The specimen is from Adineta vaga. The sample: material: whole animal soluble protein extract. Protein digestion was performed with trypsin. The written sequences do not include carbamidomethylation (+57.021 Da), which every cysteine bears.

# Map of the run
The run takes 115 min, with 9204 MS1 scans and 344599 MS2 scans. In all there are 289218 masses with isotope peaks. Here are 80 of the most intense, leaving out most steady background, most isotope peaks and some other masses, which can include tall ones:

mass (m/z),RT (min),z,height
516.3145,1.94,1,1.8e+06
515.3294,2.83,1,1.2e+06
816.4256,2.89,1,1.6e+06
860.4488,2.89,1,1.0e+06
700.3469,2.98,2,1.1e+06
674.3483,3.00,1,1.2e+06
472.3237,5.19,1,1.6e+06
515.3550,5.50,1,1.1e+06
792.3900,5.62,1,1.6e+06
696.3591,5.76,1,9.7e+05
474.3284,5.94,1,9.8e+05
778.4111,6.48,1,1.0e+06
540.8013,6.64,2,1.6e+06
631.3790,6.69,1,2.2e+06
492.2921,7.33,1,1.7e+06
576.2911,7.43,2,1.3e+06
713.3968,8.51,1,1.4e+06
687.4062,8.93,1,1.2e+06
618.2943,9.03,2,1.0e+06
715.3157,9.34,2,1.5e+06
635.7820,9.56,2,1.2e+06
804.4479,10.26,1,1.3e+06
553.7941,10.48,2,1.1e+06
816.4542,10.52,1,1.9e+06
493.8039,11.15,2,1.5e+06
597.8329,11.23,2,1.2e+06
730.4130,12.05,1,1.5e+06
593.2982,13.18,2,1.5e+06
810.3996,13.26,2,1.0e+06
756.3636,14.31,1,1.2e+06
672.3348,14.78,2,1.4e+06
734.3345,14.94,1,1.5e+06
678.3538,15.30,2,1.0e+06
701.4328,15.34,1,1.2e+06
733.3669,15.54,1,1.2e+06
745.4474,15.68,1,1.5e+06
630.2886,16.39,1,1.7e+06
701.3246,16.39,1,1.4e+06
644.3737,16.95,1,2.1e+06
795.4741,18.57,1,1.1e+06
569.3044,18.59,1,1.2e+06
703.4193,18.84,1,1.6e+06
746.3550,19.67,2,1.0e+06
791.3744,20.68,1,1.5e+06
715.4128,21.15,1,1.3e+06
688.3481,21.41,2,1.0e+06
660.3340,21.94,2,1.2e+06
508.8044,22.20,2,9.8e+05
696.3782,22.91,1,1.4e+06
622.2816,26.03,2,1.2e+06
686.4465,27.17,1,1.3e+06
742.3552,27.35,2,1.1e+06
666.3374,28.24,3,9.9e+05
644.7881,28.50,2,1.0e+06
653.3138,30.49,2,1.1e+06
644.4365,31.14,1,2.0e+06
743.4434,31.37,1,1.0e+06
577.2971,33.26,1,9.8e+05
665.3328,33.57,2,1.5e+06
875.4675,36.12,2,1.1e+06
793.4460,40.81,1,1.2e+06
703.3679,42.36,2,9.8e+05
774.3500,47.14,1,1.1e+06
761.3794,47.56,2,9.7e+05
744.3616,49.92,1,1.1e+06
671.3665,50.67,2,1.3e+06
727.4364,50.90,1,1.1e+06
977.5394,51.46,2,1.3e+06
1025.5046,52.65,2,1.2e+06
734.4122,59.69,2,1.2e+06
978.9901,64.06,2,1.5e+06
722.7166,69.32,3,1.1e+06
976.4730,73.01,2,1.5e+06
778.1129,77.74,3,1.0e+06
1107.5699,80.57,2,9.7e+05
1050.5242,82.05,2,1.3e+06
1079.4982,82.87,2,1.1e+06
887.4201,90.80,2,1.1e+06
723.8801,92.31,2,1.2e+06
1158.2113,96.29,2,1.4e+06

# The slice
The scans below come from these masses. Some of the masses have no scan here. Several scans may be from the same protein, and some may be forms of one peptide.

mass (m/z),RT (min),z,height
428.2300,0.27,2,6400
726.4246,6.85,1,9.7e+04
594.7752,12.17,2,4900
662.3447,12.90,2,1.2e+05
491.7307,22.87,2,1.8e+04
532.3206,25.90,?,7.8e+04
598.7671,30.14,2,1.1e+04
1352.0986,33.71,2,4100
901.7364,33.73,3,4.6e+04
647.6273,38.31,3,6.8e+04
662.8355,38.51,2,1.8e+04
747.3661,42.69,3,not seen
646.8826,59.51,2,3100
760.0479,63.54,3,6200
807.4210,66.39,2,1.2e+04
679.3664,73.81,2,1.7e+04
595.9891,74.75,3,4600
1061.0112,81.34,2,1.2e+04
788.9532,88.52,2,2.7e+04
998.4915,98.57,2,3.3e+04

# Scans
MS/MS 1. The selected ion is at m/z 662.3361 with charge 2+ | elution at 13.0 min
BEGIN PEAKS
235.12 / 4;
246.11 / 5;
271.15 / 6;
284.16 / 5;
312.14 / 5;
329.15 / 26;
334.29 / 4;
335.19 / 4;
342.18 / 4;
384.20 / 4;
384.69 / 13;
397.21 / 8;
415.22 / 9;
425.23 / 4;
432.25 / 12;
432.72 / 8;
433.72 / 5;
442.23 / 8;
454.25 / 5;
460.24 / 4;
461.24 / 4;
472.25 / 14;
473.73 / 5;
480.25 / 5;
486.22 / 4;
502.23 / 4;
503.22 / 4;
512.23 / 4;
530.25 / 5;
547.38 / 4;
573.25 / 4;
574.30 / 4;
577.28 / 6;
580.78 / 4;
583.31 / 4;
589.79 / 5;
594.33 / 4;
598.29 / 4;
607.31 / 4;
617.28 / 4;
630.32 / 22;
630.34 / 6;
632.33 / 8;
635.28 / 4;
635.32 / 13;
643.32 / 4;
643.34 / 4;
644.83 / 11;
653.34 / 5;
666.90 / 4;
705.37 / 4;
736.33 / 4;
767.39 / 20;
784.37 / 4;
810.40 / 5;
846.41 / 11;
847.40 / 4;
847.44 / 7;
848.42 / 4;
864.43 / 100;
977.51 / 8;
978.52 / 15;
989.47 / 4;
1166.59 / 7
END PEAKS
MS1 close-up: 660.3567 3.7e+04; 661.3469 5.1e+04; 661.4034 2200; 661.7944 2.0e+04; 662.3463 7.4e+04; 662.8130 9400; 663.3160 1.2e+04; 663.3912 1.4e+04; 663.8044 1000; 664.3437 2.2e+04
Matched peaks:
246.11 b(3)
329.15 b(4)-H2O
335.19 y(3)
384.20 y(7)++
432.25 a(5)
432.72 y(8)++
442.23 b(5)-H2O
454.25 y(4)-H2O
460.24 b(5)
472.25 y(4)
480.25 y(9)-H2O++
574.30 y(11)-H2O++
583.31 y(11)++
617.28 int. PHGTHS
630.32 y(6)
653.34 p-H2O++
767.39 y(7)
846.41 y(8)-H2O
847.40 y(8)-NH3
864.43 y(8)
977.51 y(9)
989.47 b(10)
Ranking: {"SASTLPHGTHSTK": "99%"}
From: a variant or close relative of Poly [ADP-ribose] polymerase (EDS130_LOCUS43270, A0A815TU48, Adineta ricciae)

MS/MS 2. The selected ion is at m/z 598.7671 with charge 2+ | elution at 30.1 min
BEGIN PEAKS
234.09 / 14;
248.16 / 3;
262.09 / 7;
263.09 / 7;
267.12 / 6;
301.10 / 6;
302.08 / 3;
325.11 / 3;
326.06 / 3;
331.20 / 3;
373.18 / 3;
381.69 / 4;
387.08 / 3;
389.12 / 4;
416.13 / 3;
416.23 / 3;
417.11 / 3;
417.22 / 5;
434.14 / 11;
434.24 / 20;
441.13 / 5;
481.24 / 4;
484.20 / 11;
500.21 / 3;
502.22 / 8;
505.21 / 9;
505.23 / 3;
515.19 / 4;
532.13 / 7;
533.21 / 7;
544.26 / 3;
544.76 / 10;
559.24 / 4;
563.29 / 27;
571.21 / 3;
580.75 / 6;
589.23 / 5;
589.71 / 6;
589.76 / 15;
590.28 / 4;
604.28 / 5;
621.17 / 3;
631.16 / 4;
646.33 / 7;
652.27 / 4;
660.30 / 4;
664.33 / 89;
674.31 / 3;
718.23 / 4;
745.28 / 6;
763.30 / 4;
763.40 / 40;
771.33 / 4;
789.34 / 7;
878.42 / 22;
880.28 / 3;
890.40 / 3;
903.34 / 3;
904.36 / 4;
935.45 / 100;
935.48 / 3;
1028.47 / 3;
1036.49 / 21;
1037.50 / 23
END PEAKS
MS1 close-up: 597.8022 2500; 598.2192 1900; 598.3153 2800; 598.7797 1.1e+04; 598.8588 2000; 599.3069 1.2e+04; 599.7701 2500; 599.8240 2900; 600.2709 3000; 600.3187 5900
Matched peaks:
234.09 a(2)
248.16 y(2)
262.09 b(2)
301.10 b(3)-H2O
416.13 b(4)-H2O
416.23 y(3)-H2O
417.22 y(3)-NH3
434.14 b(4)
434.24 y(3)
505.21 a(5)
515.19 b(5)-H2O
533.21 b(5)
563.29 y(4)
589.76 p-H2O++
646.33 y(5)-H2O
664.33 y(5)
745.28 b(7)-H2O
763.30 b(7)
763.40 y(6)
878.42 y(7)
935.45 y(8)
1036.49 y(9)
1037.50 y(9) isotope
Ranking: {"CTGDVTEWTK": "99%"}
From: Poly [ADP-ribose] polymerase (EDS130_LOCUS43270, A0A815TU48, Adineta ricciae)

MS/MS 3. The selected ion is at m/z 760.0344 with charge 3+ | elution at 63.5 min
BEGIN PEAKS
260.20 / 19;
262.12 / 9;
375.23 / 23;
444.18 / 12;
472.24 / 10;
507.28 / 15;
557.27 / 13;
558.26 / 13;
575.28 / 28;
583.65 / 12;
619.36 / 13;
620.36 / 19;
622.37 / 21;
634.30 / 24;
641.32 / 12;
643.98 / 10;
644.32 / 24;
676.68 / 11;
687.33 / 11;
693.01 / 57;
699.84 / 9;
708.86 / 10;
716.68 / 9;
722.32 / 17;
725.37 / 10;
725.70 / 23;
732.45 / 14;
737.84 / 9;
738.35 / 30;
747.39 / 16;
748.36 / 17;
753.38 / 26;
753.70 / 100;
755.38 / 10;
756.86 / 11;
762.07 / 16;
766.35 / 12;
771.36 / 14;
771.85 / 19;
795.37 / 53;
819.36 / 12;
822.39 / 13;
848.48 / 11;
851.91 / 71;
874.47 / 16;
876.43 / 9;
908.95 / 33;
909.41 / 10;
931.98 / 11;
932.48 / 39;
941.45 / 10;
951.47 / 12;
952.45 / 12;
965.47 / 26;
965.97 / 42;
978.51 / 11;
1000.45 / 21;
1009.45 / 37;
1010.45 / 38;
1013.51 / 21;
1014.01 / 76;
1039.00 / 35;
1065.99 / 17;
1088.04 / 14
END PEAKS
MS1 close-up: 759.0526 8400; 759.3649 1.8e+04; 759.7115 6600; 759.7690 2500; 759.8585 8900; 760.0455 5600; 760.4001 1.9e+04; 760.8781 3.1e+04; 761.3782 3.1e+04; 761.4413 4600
Matched peaks:
260.20 y(2)
444.18 b(4)-H2O
472.24 y(4)-H2O
557.27 b(5)-H2O
558.26 b(5)-NH3
575.28 b(5)
634.30 y(6)
693.01 y(18)+++
716.68 y(19)+++
737.84 y(13)++
747.39 y(7)
753.70 p-H2O+++
795.37 y(14)++
822.39 b(14)++
851.91 y(15)++
951.47 y(9)
965.47 y(17)++
965.97 y(17)++ isotope
1000.45 b(18)-H2O++
1009.45 b(18)++
1039.00 y(18)++
1065.99 b(19)++
Ranking: {"EAFNIIDHDRDGFISGDDLK with an M+1 precursor": "99%"}
From: EF-hand domain-containing protein (EDS130_LOCUS5125, A0A813T4X3, Adineta ricciae)

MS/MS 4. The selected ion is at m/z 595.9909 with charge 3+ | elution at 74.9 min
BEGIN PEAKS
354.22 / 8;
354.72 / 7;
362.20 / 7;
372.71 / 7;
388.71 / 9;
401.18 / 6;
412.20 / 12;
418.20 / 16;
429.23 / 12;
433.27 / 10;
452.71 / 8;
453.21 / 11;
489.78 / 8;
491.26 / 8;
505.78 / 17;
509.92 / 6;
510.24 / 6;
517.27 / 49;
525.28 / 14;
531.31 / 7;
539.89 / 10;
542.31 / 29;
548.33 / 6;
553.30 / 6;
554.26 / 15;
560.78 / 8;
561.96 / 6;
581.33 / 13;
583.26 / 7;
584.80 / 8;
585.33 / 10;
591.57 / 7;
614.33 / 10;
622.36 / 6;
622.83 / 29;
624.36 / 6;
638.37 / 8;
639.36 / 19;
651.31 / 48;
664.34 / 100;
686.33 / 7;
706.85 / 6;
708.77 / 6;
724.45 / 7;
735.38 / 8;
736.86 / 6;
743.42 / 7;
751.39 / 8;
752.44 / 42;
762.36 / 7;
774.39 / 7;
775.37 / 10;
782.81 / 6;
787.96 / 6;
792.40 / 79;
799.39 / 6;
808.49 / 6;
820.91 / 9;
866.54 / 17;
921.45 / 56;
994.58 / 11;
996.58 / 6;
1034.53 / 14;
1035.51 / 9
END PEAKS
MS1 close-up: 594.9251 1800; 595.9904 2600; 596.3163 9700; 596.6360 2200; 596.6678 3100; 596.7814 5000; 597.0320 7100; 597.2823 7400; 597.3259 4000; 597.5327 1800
Matched peaks:
401.18 y(3)-NH3
412.20 b(3)-NH3
418.20 y(3)
429.23 b(3)
433.27 b(7)++
452.71 y(7)-NH3++
517.27 y(4)
525.28 b(4)-NH3
542.31 b(4)
553.30 b(9)-NH3++
581.33 int. PLIEQ
614.33 y(10)-NH3++
622.83 y(10)++
639.36 b(5)
664.34 y(5)
724.45 a(6)
743.42 y(12)++
752.44 b(6)
774.39 y(6)-H2O
775.37 y(6)-NH3
792.40 y(6)
921.45 y(7)
994.58 b(8)
1034.53 y(8)
Ranking: {"WNKIPLIEQFVQDR": "99%"}
From: Uncharacterized protein (EDS130_LOCUS16187, A0A814IQP3, Adineta ricciae)

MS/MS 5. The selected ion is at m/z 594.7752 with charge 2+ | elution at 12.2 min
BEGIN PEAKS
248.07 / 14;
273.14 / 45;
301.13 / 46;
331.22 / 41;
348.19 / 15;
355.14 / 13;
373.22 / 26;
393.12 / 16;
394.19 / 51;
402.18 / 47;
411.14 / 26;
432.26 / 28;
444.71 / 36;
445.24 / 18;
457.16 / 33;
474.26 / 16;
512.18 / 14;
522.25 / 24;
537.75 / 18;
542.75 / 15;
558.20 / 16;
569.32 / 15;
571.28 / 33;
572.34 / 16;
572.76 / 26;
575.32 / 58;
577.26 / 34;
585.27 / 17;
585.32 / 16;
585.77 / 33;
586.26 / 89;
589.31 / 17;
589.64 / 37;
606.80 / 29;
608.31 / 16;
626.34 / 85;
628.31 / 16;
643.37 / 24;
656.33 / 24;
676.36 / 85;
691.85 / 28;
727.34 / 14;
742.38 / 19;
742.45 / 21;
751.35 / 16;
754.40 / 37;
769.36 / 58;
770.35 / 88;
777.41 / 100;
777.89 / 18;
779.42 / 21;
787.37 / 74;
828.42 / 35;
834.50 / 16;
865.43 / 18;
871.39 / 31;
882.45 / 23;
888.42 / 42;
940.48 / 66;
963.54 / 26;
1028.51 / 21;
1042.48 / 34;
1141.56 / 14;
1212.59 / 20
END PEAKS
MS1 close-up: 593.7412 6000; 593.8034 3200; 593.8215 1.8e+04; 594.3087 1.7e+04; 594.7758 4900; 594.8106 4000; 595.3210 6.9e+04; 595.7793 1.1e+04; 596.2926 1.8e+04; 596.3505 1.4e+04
Matched peaks:
248.07 b(2)
373.22 y(3)
393.12 b(3)-H2O
411.14 b(3)
474.26 y(4)
512.18 b(4)
575.32 y(5)
585.27 p-H2O++
585.77 p-H2O++ isotope
676.36 y(6)
777.41 y(7)
940.48 y(8)
Ranking: {"CSYTTTTPTR with an M+1 precursor": "99%"}
From: Poly [ADP-ribose] polymerase (EDS130_LOCUS43270, A0A815TU48, Adineta ricciae)

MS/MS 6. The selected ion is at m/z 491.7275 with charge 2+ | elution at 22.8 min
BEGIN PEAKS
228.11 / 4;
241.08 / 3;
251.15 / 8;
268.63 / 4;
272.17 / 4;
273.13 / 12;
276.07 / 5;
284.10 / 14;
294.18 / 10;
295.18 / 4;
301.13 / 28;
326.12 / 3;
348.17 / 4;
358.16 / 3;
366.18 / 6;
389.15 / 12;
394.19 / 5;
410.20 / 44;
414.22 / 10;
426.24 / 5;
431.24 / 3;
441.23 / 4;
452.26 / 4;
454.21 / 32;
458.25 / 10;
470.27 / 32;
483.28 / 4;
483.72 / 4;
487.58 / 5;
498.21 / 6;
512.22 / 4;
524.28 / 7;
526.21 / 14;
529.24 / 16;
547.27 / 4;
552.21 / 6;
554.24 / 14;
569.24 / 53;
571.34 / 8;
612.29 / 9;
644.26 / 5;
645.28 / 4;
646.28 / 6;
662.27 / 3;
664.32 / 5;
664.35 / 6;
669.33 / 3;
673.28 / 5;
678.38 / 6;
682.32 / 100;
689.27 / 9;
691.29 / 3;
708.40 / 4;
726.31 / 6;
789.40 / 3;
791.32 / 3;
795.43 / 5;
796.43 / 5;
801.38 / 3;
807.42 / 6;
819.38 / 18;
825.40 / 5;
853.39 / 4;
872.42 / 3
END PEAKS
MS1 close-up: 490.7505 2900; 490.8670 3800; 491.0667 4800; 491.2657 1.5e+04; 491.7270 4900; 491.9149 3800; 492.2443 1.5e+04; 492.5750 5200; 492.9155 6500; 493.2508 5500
Matched peaks:
273.13 a(2)
276.07 int. DC
294.18 y(2)
301.13 b(2)
366.18 int. HID
410.20 y(6)++
414.22 b(3)
454.21 y(3)
526.21 int. HIDC
529.24 b(4)
552.21 y(4)-NH3
569.24 y(4)
664.32 y(5)-H2O
682.32 y(5)
689.27 b(5)
801.38 y(6)-H2O
819.38 y(6)
Ranking: {"YHIDCFK": "75%"}
From: Poly [ADP-ribose] polymerase (EDS130_LOCUS43270, A0A815TU48, Adineta ricciae), if the peptide is right

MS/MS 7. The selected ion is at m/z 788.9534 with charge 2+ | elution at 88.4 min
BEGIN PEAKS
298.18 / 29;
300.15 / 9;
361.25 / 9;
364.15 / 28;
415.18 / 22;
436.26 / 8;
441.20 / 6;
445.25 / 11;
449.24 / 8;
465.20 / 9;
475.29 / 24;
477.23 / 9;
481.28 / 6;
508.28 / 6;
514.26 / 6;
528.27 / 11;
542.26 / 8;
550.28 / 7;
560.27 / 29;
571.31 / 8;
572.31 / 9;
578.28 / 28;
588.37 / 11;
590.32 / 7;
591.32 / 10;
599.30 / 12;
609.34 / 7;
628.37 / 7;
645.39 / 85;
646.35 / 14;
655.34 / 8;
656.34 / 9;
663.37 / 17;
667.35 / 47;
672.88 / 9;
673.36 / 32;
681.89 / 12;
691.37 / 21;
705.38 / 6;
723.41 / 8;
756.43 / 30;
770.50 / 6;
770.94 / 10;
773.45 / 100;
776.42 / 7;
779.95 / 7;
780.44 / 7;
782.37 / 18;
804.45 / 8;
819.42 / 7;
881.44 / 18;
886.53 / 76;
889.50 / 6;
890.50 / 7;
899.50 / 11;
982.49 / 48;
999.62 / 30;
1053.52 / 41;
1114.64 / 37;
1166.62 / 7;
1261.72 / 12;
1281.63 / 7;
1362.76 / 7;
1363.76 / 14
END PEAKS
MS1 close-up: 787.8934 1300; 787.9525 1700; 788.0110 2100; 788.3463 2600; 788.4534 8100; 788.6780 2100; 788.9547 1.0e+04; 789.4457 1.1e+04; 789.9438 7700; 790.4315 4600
Matched peaks:
298.18 b(3)-H2O
361.25 y(3)
364.15 int. TFD
445.25 b(4)-H2O
465.20 int. TTFD
475.29 y(4)
477.23 int. TFDL
550.28 a(5)
560.27 b(5)-H2O
578.28 b(5)
588.37 y(5)
628.37 y(6)-NH3
645.39 y(6)
663.37 a(6)
672.88 y(12)-H2O++
681.89 y(12)++
691.37 b(6)
756.43 y(7)-NH3
773.45 y(7)
779.95 p-H2O++
780.44 p-NH3++
804.45 b(7)
886.53 y(8)
999.62 y(9)
1114.64 y(10)
1261.72 y(11)
1362.76 y(12)
Ranking: {"LTTFDLLQGLNTIK": "99%"}
From: a variant or close relative of Uncharacterized protein (EDS130_LOCUS16187, A0A814IQP3, Adineta ricciae)

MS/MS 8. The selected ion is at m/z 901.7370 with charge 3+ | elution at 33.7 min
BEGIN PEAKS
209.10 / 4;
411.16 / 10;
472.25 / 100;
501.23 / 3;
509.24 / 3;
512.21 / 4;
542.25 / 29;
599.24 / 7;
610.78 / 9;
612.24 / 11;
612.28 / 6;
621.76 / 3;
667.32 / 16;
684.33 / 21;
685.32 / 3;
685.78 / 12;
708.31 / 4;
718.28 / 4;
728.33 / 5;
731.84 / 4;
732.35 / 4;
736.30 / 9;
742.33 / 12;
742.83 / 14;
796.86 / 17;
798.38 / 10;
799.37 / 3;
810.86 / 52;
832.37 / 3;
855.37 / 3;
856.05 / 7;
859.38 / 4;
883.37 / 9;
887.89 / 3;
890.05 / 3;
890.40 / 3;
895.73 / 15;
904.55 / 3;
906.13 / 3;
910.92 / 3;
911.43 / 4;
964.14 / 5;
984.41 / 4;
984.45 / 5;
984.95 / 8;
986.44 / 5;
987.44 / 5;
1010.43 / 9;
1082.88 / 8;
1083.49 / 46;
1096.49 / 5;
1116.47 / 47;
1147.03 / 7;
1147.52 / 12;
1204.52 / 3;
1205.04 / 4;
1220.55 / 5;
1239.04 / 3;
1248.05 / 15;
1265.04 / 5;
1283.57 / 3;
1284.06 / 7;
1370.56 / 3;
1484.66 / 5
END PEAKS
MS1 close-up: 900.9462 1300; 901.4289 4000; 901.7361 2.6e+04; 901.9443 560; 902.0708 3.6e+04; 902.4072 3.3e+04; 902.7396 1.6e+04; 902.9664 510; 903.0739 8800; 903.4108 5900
Matched peaks:
472.25 y(4)
542.25 y(10)++
610.78 y(11)++
612.24 int. PGMNPD
621.76 b(11)++
667.32 y(12)++
684.33 y(6)
798.38 y(7)
859.38 b(15)++
887.89 b(16)++
895.73 p-H2O+++
986.44 y(9)
987.44 y(9) isotope
1010.43 b(18)++
1083.49 y(10)
1116.47 b(20)++
1220.55 y(11)
1265.04 b(23)++
1283.57 y(23)++
1284.06 y(23)++ isotope
Ranking: {"HVSDPSQFSQEQLHPGMNPDPAER": "90%"}
From: Uncharacterized protein (EDS130_LOCUS935, A0A813MSN4, Adineta ricciae)

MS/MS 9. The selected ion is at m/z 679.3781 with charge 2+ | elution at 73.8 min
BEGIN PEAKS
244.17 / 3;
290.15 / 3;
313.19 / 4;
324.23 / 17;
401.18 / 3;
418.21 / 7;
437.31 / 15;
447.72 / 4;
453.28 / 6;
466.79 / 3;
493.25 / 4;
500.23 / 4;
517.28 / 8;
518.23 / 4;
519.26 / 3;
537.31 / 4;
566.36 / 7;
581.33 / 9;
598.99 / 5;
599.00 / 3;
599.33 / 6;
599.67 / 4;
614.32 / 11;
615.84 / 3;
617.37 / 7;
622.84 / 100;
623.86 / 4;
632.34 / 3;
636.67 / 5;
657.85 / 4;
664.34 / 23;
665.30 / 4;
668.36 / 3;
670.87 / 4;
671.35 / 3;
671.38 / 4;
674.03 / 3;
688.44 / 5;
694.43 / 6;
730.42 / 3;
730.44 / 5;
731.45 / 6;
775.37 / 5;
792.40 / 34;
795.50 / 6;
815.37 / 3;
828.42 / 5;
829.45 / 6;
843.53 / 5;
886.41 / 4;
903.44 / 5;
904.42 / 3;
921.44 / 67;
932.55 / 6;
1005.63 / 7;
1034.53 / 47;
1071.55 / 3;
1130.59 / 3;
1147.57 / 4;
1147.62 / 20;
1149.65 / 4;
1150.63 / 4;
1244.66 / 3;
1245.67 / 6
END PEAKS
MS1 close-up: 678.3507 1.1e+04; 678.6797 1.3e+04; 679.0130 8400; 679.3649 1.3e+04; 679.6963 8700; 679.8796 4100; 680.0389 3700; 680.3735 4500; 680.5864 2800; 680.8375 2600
Compared with scan 4, this peptide measures about 428.21 Da lighter. The peaks in common include scan 4's y(3), y(4), y(5), y(6), y(7), y(8) and y(10)++. Moved by the same mass: that scan's b(6) to 324.23 (b(3) here).
Matched peaks:
290.15 y(2)
324.23 b(3)
401.18 y(3)-NH3
418.21 y(3)
437.31 b(4)
517.28 y(4)
566.36 b(5)
614.32 y(10)-NH3++
622.84 y(10)++
664.34 y(5)
670.87 p-NH3++
671.38 p-NH3++ isotope
775.37 y(6)-NH3
792.40 y(6)
903.44 y(7)-H2O
904.42 y(7)-NH3
921.44 y(7)
1034.53 y(8)
1130.59 y(9)-NH3
1147.62 y(9)
1244.66 y(10)
Ranking: {"IPLIEQFVQDR": "99%"}
From: Uncharacterized protein (EDS130_LOCUS16187, A0A814IQP3, Adineta ricciae)

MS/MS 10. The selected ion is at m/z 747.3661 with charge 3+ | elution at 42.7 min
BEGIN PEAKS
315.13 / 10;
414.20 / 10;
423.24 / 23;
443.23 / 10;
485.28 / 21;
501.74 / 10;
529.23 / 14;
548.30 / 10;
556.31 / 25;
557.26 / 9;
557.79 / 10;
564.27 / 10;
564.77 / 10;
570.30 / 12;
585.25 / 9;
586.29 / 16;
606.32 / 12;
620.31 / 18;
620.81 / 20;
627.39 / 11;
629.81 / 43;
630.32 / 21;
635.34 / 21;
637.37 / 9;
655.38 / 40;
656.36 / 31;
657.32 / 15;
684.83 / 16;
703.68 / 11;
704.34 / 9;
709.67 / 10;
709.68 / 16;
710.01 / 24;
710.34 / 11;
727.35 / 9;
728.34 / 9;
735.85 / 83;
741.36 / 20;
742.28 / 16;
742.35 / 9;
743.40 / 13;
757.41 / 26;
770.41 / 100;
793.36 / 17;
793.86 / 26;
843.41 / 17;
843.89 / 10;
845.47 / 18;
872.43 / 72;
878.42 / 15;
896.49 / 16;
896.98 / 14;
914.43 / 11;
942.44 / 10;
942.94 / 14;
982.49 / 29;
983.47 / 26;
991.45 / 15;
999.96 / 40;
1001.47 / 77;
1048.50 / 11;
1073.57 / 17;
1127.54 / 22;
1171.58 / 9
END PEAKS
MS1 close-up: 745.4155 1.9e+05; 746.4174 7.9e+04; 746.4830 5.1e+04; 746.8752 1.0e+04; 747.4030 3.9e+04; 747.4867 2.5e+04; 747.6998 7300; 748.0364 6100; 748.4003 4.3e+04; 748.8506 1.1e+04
Matched peaks:
485.28 b(5)
556.31 b(6)
557.79 y(9)++
586.29 y(10)++
620.31 b(13)++
620.81 y(11)-H2O++
629.81 y(11)++
637.37 b(7)-H2O
655.38 b(7)
656.36 y(5)
684.83 b(14)++
735.85 y(13)++
741.36 p-H2O+++
742.35 b(15)++
757.41 y(6)
770.41 b(8)
793.36 y(14)++
793.86 y(14)++ isotope
872.43 y(7)
878.42 y(16)++
942.44 y(18)++
942.94 y(18)++ isotope
982.49 b(10)
983.47 y(8)-H2O
991.45 y(19)-NH3++
999.96 y(19)++
1001.47 y(8)
1171.58 y(10)
Ranking: {"LKDGAAVDPDSGLEDTCHVLK": "99%"}
From: Poly [ADP-ribose] polymerase (EDS130_LOCUS43270, A0A815TU48, Adineta ricciae)

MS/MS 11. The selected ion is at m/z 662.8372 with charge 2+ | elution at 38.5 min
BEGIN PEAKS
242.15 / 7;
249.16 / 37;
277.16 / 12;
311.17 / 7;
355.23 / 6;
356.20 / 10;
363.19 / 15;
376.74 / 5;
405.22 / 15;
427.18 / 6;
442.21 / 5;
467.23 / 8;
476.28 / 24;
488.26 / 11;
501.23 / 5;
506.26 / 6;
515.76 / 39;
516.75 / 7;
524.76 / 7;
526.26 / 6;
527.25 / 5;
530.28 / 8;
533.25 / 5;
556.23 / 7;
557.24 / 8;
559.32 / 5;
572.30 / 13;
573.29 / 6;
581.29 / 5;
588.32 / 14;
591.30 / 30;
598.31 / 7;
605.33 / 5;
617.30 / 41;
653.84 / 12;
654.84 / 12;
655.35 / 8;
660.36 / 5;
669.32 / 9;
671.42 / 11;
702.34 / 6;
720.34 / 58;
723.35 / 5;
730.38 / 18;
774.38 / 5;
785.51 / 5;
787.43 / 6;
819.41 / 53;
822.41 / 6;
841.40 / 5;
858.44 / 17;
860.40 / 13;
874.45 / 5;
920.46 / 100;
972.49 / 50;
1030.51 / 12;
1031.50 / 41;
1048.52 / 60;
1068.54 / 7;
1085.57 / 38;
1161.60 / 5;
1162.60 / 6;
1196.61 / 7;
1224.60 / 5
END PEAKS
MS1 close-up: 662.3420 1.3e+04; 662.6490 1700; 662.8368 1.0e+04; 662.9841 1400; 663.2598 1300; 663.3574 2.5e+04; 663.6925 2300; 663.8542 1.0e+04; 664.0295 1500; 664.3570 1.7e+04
Matched peaks:
242.15 int. LQ
249.16 a(2)
277.16 b(2)
363.19 y(3)
405.22 b(3)
476.28 y(4)
488.26 b(4)-H2O
506.26 b(4)
515.76 y(9)-H2O++
524.76 y(9)++
572.30 y(10)-H2O++
573.29 y(5)-H2O
581.29 y(10)++
591.30 y(5)
605.33 b(5)
653.84 p-H2O++
702.34 y(6)-H2O
720.34 y(6)
819.41 y(7)
920.46 y(8)
1030.51 y(9)-H2O
1031.50 b(9)-H2O
1048.52 y(9)
1161.60 y(10)
1162.60 y(10) isotope
Ranking: {"YLQTVEDISEK": "99%"}
From: Uncharacterized protein (EDS130_LOCUS16187, A0A814IQP3, Adineta ricciae)

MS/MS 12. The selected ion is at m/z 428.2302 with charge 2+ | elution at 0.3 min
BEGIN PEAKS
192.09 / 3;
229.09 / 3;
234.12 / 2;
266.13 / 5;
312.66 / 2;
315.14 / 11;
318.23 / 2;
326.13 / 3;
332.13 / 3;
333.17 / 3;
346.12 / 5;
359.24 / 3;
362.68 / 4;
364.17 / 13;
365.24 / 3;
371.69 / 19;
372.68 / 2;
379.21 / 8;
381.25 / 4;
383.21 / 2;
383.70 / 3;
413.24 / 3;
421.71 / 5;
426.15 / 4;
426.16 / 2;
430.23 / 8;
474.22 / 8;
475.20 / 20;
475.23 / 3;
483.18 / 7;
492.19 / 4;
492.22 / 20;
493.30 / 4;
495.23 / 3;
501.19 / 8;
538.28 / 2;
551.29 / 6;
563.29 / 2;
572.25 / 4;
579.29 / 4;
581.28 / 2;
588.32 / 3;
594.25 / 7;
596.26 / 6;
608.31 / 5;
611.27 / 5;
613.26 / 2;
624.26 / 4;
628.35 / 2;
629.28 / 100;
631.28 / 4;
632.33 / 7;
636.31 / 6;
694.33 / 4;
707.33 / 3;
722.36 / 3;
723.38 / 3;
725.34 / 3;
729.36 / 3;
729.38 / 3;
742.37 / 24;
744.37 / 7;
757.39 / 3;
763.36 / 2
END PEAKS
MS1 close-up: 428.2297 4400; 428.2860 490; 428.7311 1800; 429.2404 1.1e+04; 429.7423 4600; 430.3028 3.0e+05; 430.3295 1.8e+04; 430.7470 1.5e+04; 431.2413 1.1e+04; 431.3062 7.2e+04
Matched peaks:
266.13 int. HQ
315.14 y(5)++
346.12 int. QCG
364.17 y(3)
371.69 y(6)++
379.21 int. LHQ
474.22 y(4)-H2O
475.20 y(4)-NH3
483.18 int. HQCG
492.22 y(4)
629.28 y(5)
725.34 y(6)-NH3
742.37 y(6)
Ranking: {"ILHQCGK": "70%"}
From: Uncharacterized protein (EDS130_LOCUS16187, A0A814IQP3, Adineta ricciae), if the peptide is right

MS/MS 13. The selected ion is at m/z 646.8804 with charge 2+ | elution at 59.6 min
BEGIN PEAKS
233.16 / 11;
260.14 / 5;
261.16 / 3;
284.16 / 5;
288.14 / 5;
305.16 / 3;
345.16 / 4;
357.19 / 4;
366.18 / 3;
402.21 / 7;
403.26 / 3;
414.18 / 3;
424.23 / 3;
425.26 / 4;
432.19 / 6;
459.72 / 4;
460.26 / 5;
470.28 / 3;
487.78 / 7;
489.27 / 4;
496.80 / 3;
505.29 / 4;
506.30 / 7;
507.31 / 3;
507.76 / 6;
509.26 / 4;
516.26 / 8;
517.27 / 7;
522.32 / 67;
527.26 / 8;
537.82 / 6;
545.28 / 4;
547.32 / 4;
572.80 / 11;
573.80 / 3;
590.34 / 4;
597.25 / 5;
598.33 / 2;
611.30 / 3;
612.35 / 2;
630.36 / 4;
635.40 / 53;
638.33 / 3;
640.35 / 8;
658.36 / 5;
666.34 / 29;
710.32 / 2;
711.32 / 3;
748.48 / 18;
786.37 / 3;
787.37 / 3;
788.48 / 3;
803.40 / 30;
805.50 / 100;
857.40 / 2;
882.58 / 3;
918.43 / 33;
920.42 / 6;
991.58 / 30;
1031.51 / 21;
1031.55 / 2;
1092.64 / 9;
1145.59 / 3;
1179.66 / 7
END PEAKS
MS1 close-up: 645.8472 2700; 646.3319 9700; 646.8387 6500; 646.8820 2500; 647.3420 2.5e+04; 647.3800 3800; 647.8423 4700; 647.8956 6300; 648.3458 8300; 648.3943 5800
Matched peaks:
260.14 int. TW-CO
284.16 b(3)-H2O
288.14 int. TW
345.16 int. TWG
357.19 int. WGI
403.26 y(7)++
425.26 y(3)
432.19 int. STWG
470.28 int. WGIL
487.78 y(8)-NH3++
505.29 y(4)-NH3
522.32 y(4)
527.26 b(5)-H2O
537.82 y(9)-H2O++
545.28 b(5)
590.34 y(10)++
630.36 a(6)
635.40 y(5)
640.35 b(6)-H2O
658.36 b(6)
748.48 y(6)
788.48 y(7)-NH3
805.50 y(7)
991.58 y(8)
1092.64 y(9)
1179.66 y(10)
Ranking: {"ISTWGILPHIR": "99%"}
From: Poly [ADP-ribose] polymerase (EDS130_LOCUS43270, A0A815TU48, Adineta ricciae)

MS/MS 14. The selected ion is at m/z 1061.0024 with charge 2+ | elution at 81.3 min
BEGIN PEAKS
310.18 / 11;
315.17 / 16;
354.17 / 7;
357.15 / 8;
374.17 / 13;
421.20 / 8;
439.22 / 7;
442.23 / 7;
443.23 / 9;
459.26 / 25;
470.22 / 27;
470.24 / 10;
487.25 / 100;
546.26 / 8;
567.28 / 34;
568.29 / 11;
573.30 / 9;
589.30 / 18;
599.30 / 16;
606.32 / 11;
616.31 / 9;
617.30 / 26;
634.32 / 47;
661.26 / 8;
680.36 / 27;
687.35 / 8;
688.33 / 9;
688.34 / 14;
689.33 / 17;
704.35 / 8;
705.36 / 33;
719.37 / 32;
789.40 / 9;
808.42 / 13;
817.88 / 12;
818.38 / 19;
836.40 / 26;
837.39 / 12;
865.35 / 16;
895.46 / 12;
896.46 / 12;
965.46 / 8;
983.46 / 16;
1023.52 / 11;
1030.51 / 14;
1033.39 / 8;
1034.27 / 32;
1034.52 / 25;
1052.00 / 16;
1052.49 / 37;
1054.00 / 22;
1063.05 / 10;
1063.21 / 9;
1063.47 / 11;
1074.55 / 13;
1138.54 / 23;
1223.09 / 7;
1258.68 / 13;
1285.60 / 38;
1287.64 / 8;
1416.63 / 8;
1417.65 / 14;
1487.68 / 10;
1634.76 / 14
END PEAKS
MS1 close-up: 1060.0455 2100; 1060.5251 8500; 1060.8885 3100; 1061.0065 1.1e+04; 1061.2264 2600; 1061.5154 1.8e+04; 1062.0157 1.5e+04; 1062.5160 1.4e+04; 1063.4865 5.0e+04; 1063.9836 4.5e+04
Matched peaks:
310.18 y(2)
315.17 int. SNI
374.17 b(4)
421.20 y(3)-H2O
439.22 y(3)
459.26 a(5)
470.22 b(5)-NH3
487.25 b(5)
567.28 y(4)
606.32 a(6)
616.31 b(6)-H2O
617.30 b(6)-NH3
634.32 b(6)
680.36 y(5)
687.35 b(7)-H2O
688.33 b(7)-NH3
705.36 b(7)
808.42 y(6)
817.88 y(13)++
818.38 b(8)-H2O
836.40 b(8)
895.46 y(7)
896.46 y(7) isotope
965.46 b(9)-H2O
983.46 b(9)
1023.52 y(8)
1052.00 p-H2O++
1052.49 p-NH3++
1138.54 y(9)
1285.60 y(10)
1416.63 y(11)
1487.68 y(12)
1634.76 y(13)
Ranking: {"ATSNIFAMFDQSQIQEYK": "99%"}
From: EF-hand domain-containing protein (EDS130_LOCUS5125, A0A813T4X3, Adineta ricciae)

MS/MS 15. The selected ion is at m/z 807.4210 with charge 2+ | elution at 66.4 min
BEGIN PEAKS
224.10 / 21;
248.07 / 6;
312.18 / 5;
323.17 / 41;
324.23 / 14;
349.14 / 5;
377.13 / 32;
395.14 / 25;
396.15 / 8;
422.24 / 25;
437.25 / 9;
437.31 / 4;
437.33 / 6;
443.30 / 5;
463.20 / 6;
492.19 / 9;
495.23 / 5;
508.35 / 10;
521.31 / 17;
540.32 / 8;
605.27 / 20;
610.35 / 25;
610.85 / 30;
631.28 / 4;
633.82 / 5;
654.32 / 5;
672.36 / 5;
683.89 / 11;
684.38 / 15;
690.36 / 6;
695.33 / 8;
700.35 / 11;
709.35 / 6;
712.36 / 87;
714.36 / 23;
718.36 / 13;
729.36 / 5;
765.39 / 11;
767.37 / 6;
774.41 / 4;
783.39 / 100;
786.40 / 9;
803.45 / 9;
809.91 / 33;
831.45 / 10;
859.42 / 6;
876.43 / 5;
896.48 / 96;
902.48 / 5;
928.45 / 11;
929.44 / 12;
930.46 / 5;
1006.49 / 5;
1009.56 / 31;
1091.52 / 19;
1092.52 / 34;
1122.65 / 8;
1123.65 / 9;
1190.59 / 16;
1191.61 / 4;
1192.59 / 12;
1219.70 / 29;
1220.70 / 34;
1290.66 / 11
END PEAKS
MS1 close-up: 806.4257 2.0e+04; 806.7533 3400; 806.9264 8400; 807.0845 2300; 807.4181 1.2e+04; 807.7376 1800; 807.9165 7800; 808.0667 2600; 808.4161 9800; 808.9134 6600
Matched peaks:
248.07 b(2)
312.18 y(2)
324.23 int. IPL
437.31 int. IPLL
683.89 y(12)++
684.38 b(6)
695.33 y(6)-NH3
712.36 y(6)
765.39 y(7)-H2O
783.39 y(7)
803.45 a(7)
831.45 b(7)
902.48 b(8)
930.46 y(8)
Ranking: {"CSIPLLFAPTAMHR": "80%"}
From: (S)-2-hydroxy-acid oxidase (EDS130_LOCUS22617, A0A814SS00, Adineta ricciae), if the peptide is right

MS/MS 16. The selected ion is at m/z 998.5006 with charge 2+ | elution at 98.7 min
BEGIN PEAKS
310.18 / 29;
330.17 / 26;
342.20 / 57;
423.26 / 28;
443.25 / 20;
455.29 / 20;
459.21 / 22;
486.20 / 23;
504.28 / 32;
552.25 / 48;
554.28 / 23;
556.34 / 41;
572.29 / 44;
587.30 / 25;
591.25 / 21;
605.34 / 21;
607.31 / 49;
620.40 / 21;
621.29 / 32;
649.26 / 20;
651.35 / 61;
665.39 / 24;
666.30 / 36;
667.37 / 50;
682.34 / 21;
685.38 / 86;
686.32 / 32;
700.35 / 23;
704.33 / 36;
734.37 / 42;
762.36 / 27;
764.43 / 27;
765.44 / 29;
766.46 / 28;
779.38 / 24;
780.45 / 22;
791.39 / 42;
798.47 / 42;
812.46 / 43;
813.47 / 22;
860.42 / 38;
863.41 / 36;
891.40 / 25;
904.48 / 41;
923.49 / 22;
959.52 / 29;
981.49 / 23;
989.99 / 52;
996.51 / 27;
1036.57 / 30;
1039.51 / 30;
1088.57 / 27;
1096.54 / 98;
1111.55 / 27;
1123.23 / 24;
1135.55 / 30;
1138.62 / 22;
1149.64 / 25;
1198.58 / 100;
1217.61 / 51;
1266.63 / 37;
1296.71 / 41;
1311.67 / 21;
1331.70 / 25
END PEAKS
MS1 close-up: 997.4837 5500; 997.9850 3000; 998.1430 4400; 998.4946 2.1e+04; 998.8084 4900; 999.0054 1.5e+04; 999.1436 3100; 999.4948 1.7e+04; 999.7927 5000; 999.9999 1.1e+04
Matched peaks:
310.18 y(2)
423.26 y(3)
552.25 b(5)
649.26 b(6)-NH3
665.39 y(5)
666.30 b(6)
762.36 b(7)-NH3
779.38 b(7)
812.46 y(6)
860.42 y(14)++
891.40 b(8)-NH3
959.52 y(7)
989.99 p-NH3++
1088.57 y(8)
1217.61 y(9)
Ranking: {"YLSGMNLEEFFEIIYK": "99%"}
From: Uncharacterized protein (EDS130_LOCUS16187, A0A814IQP3, Adineta ricciae)
Probably mixed in: LLDITELGETM(ox)IFLSER (2+), giving b(3) 342.20, y(4) 504.28, b(5) 556.34, b(6) 685.38, y(6) 764.43, b(7) 798.47, y(10) 1198.58

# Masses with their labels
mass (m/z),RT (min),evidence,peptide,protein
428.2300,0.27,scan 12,ILHQCGK (uncertain),"Uncharacterized protein (A0A814IQP3), if the peptide is right"
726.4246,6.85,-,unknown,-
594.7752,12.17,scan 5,CSYTTTTPTR with an M+1 precursor,Poly [ADP-ribose] polymerase (A0A815TU48)
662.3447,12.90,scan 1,SASTLPHGTHSTK,a variant or close relative of Poly [ADP-ribose] polymerase (A0A815TU48)
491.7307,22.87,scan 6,YHIDCFK (uncertain),"Poly [ADP-ribose] polymerase (A0A815TU48), if the peptide is right"
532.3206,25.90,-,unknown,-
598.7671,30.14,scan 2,CTGDVTEWTK,Poly [ADP-ribose] polymerase (A0A815TU48)
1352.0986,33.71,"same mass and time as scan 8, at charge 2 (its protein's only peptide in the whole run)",HVSDPSQFSQEQLHPGMNPDPAER,Uncharacterized protein (A0A813MSN4) (rests on one peptide)
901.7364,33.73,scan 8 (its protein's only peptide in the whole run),HVSDPSQFSQEQLHPGMNPDPAER,Uncharacterized protein (A0A813MSN4) (rests on one peptide)
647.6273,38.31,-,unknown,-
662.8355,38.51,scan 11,YLQTVEDISEK,Uncharacterized protein (A0A814IQP3)
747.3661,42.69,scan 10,LKDGAAVDPDSGLEDTCHVLK,Poly [ADP-ribose] polymerase (A0A815TU48)
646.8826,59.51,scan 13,ISTWGILPHIR,Poly [ADP-ribose] polymerase (A0A815TU48)
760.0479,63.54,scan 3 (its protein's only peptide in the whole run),EAFNIIDHDRDGFISGDDLK with an M+1 precursor,EF-hand domain-containing protein (A0A813T4X3) (rests on one peptide)
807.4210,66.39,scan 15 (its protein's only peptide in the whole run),CSIPLLFAPTAMHR (uncertain),"(S)-2-hydroxy-acid oxidase (A0A814SS00), if the peptide is right (rests on one peptide)"
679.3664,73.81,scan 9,IPLIEQFVQDR,Uncharacterized protein (A0A814IQP3)
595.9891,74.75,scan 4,WNKIPLIEQFVQDR,Uncharacterized protein (A0A814IQP3)
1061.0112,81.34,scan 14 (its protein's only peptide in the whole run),ATSNIFAMFDQSQIQEYK,EF-hand domain-containing protein (A0A813T4X3) (rests on one peptide)
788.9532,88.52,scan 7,LTTFDLLQGLNTIK,a variant or close relative of Uncharacterized protein (A0A814IQP3)
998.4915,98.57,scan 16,YLSGMNLEEFFEIIYK,Uncharacterized protein (A0A814IQP3)

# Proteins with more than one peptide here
- Scans 1, 2, 5, 10 and 13: 5 peptides of Poly [ADP-ribose] polymerase (EDS130_LOCUS43270, A0A815TU48, Adineta ricciae) or of its close relatives. Scan 6 may belong here too.
- Scans 3 and 14: 2 peptides of EF-hand domain-containing protein (EDS130_LOCUS5125, A0A813T4X3, Adineta ricciae). These scans cover residues 43-60 and 109-128 of its 243 residues.
- Scans 4, 7, 9, 11 and 16: 5 peptides of Uncharacterized protein (EDS130_LOCUS16187, A0A814IQP3, Adineta ricciae) or of its close relatives. Scan 12 may belong here too.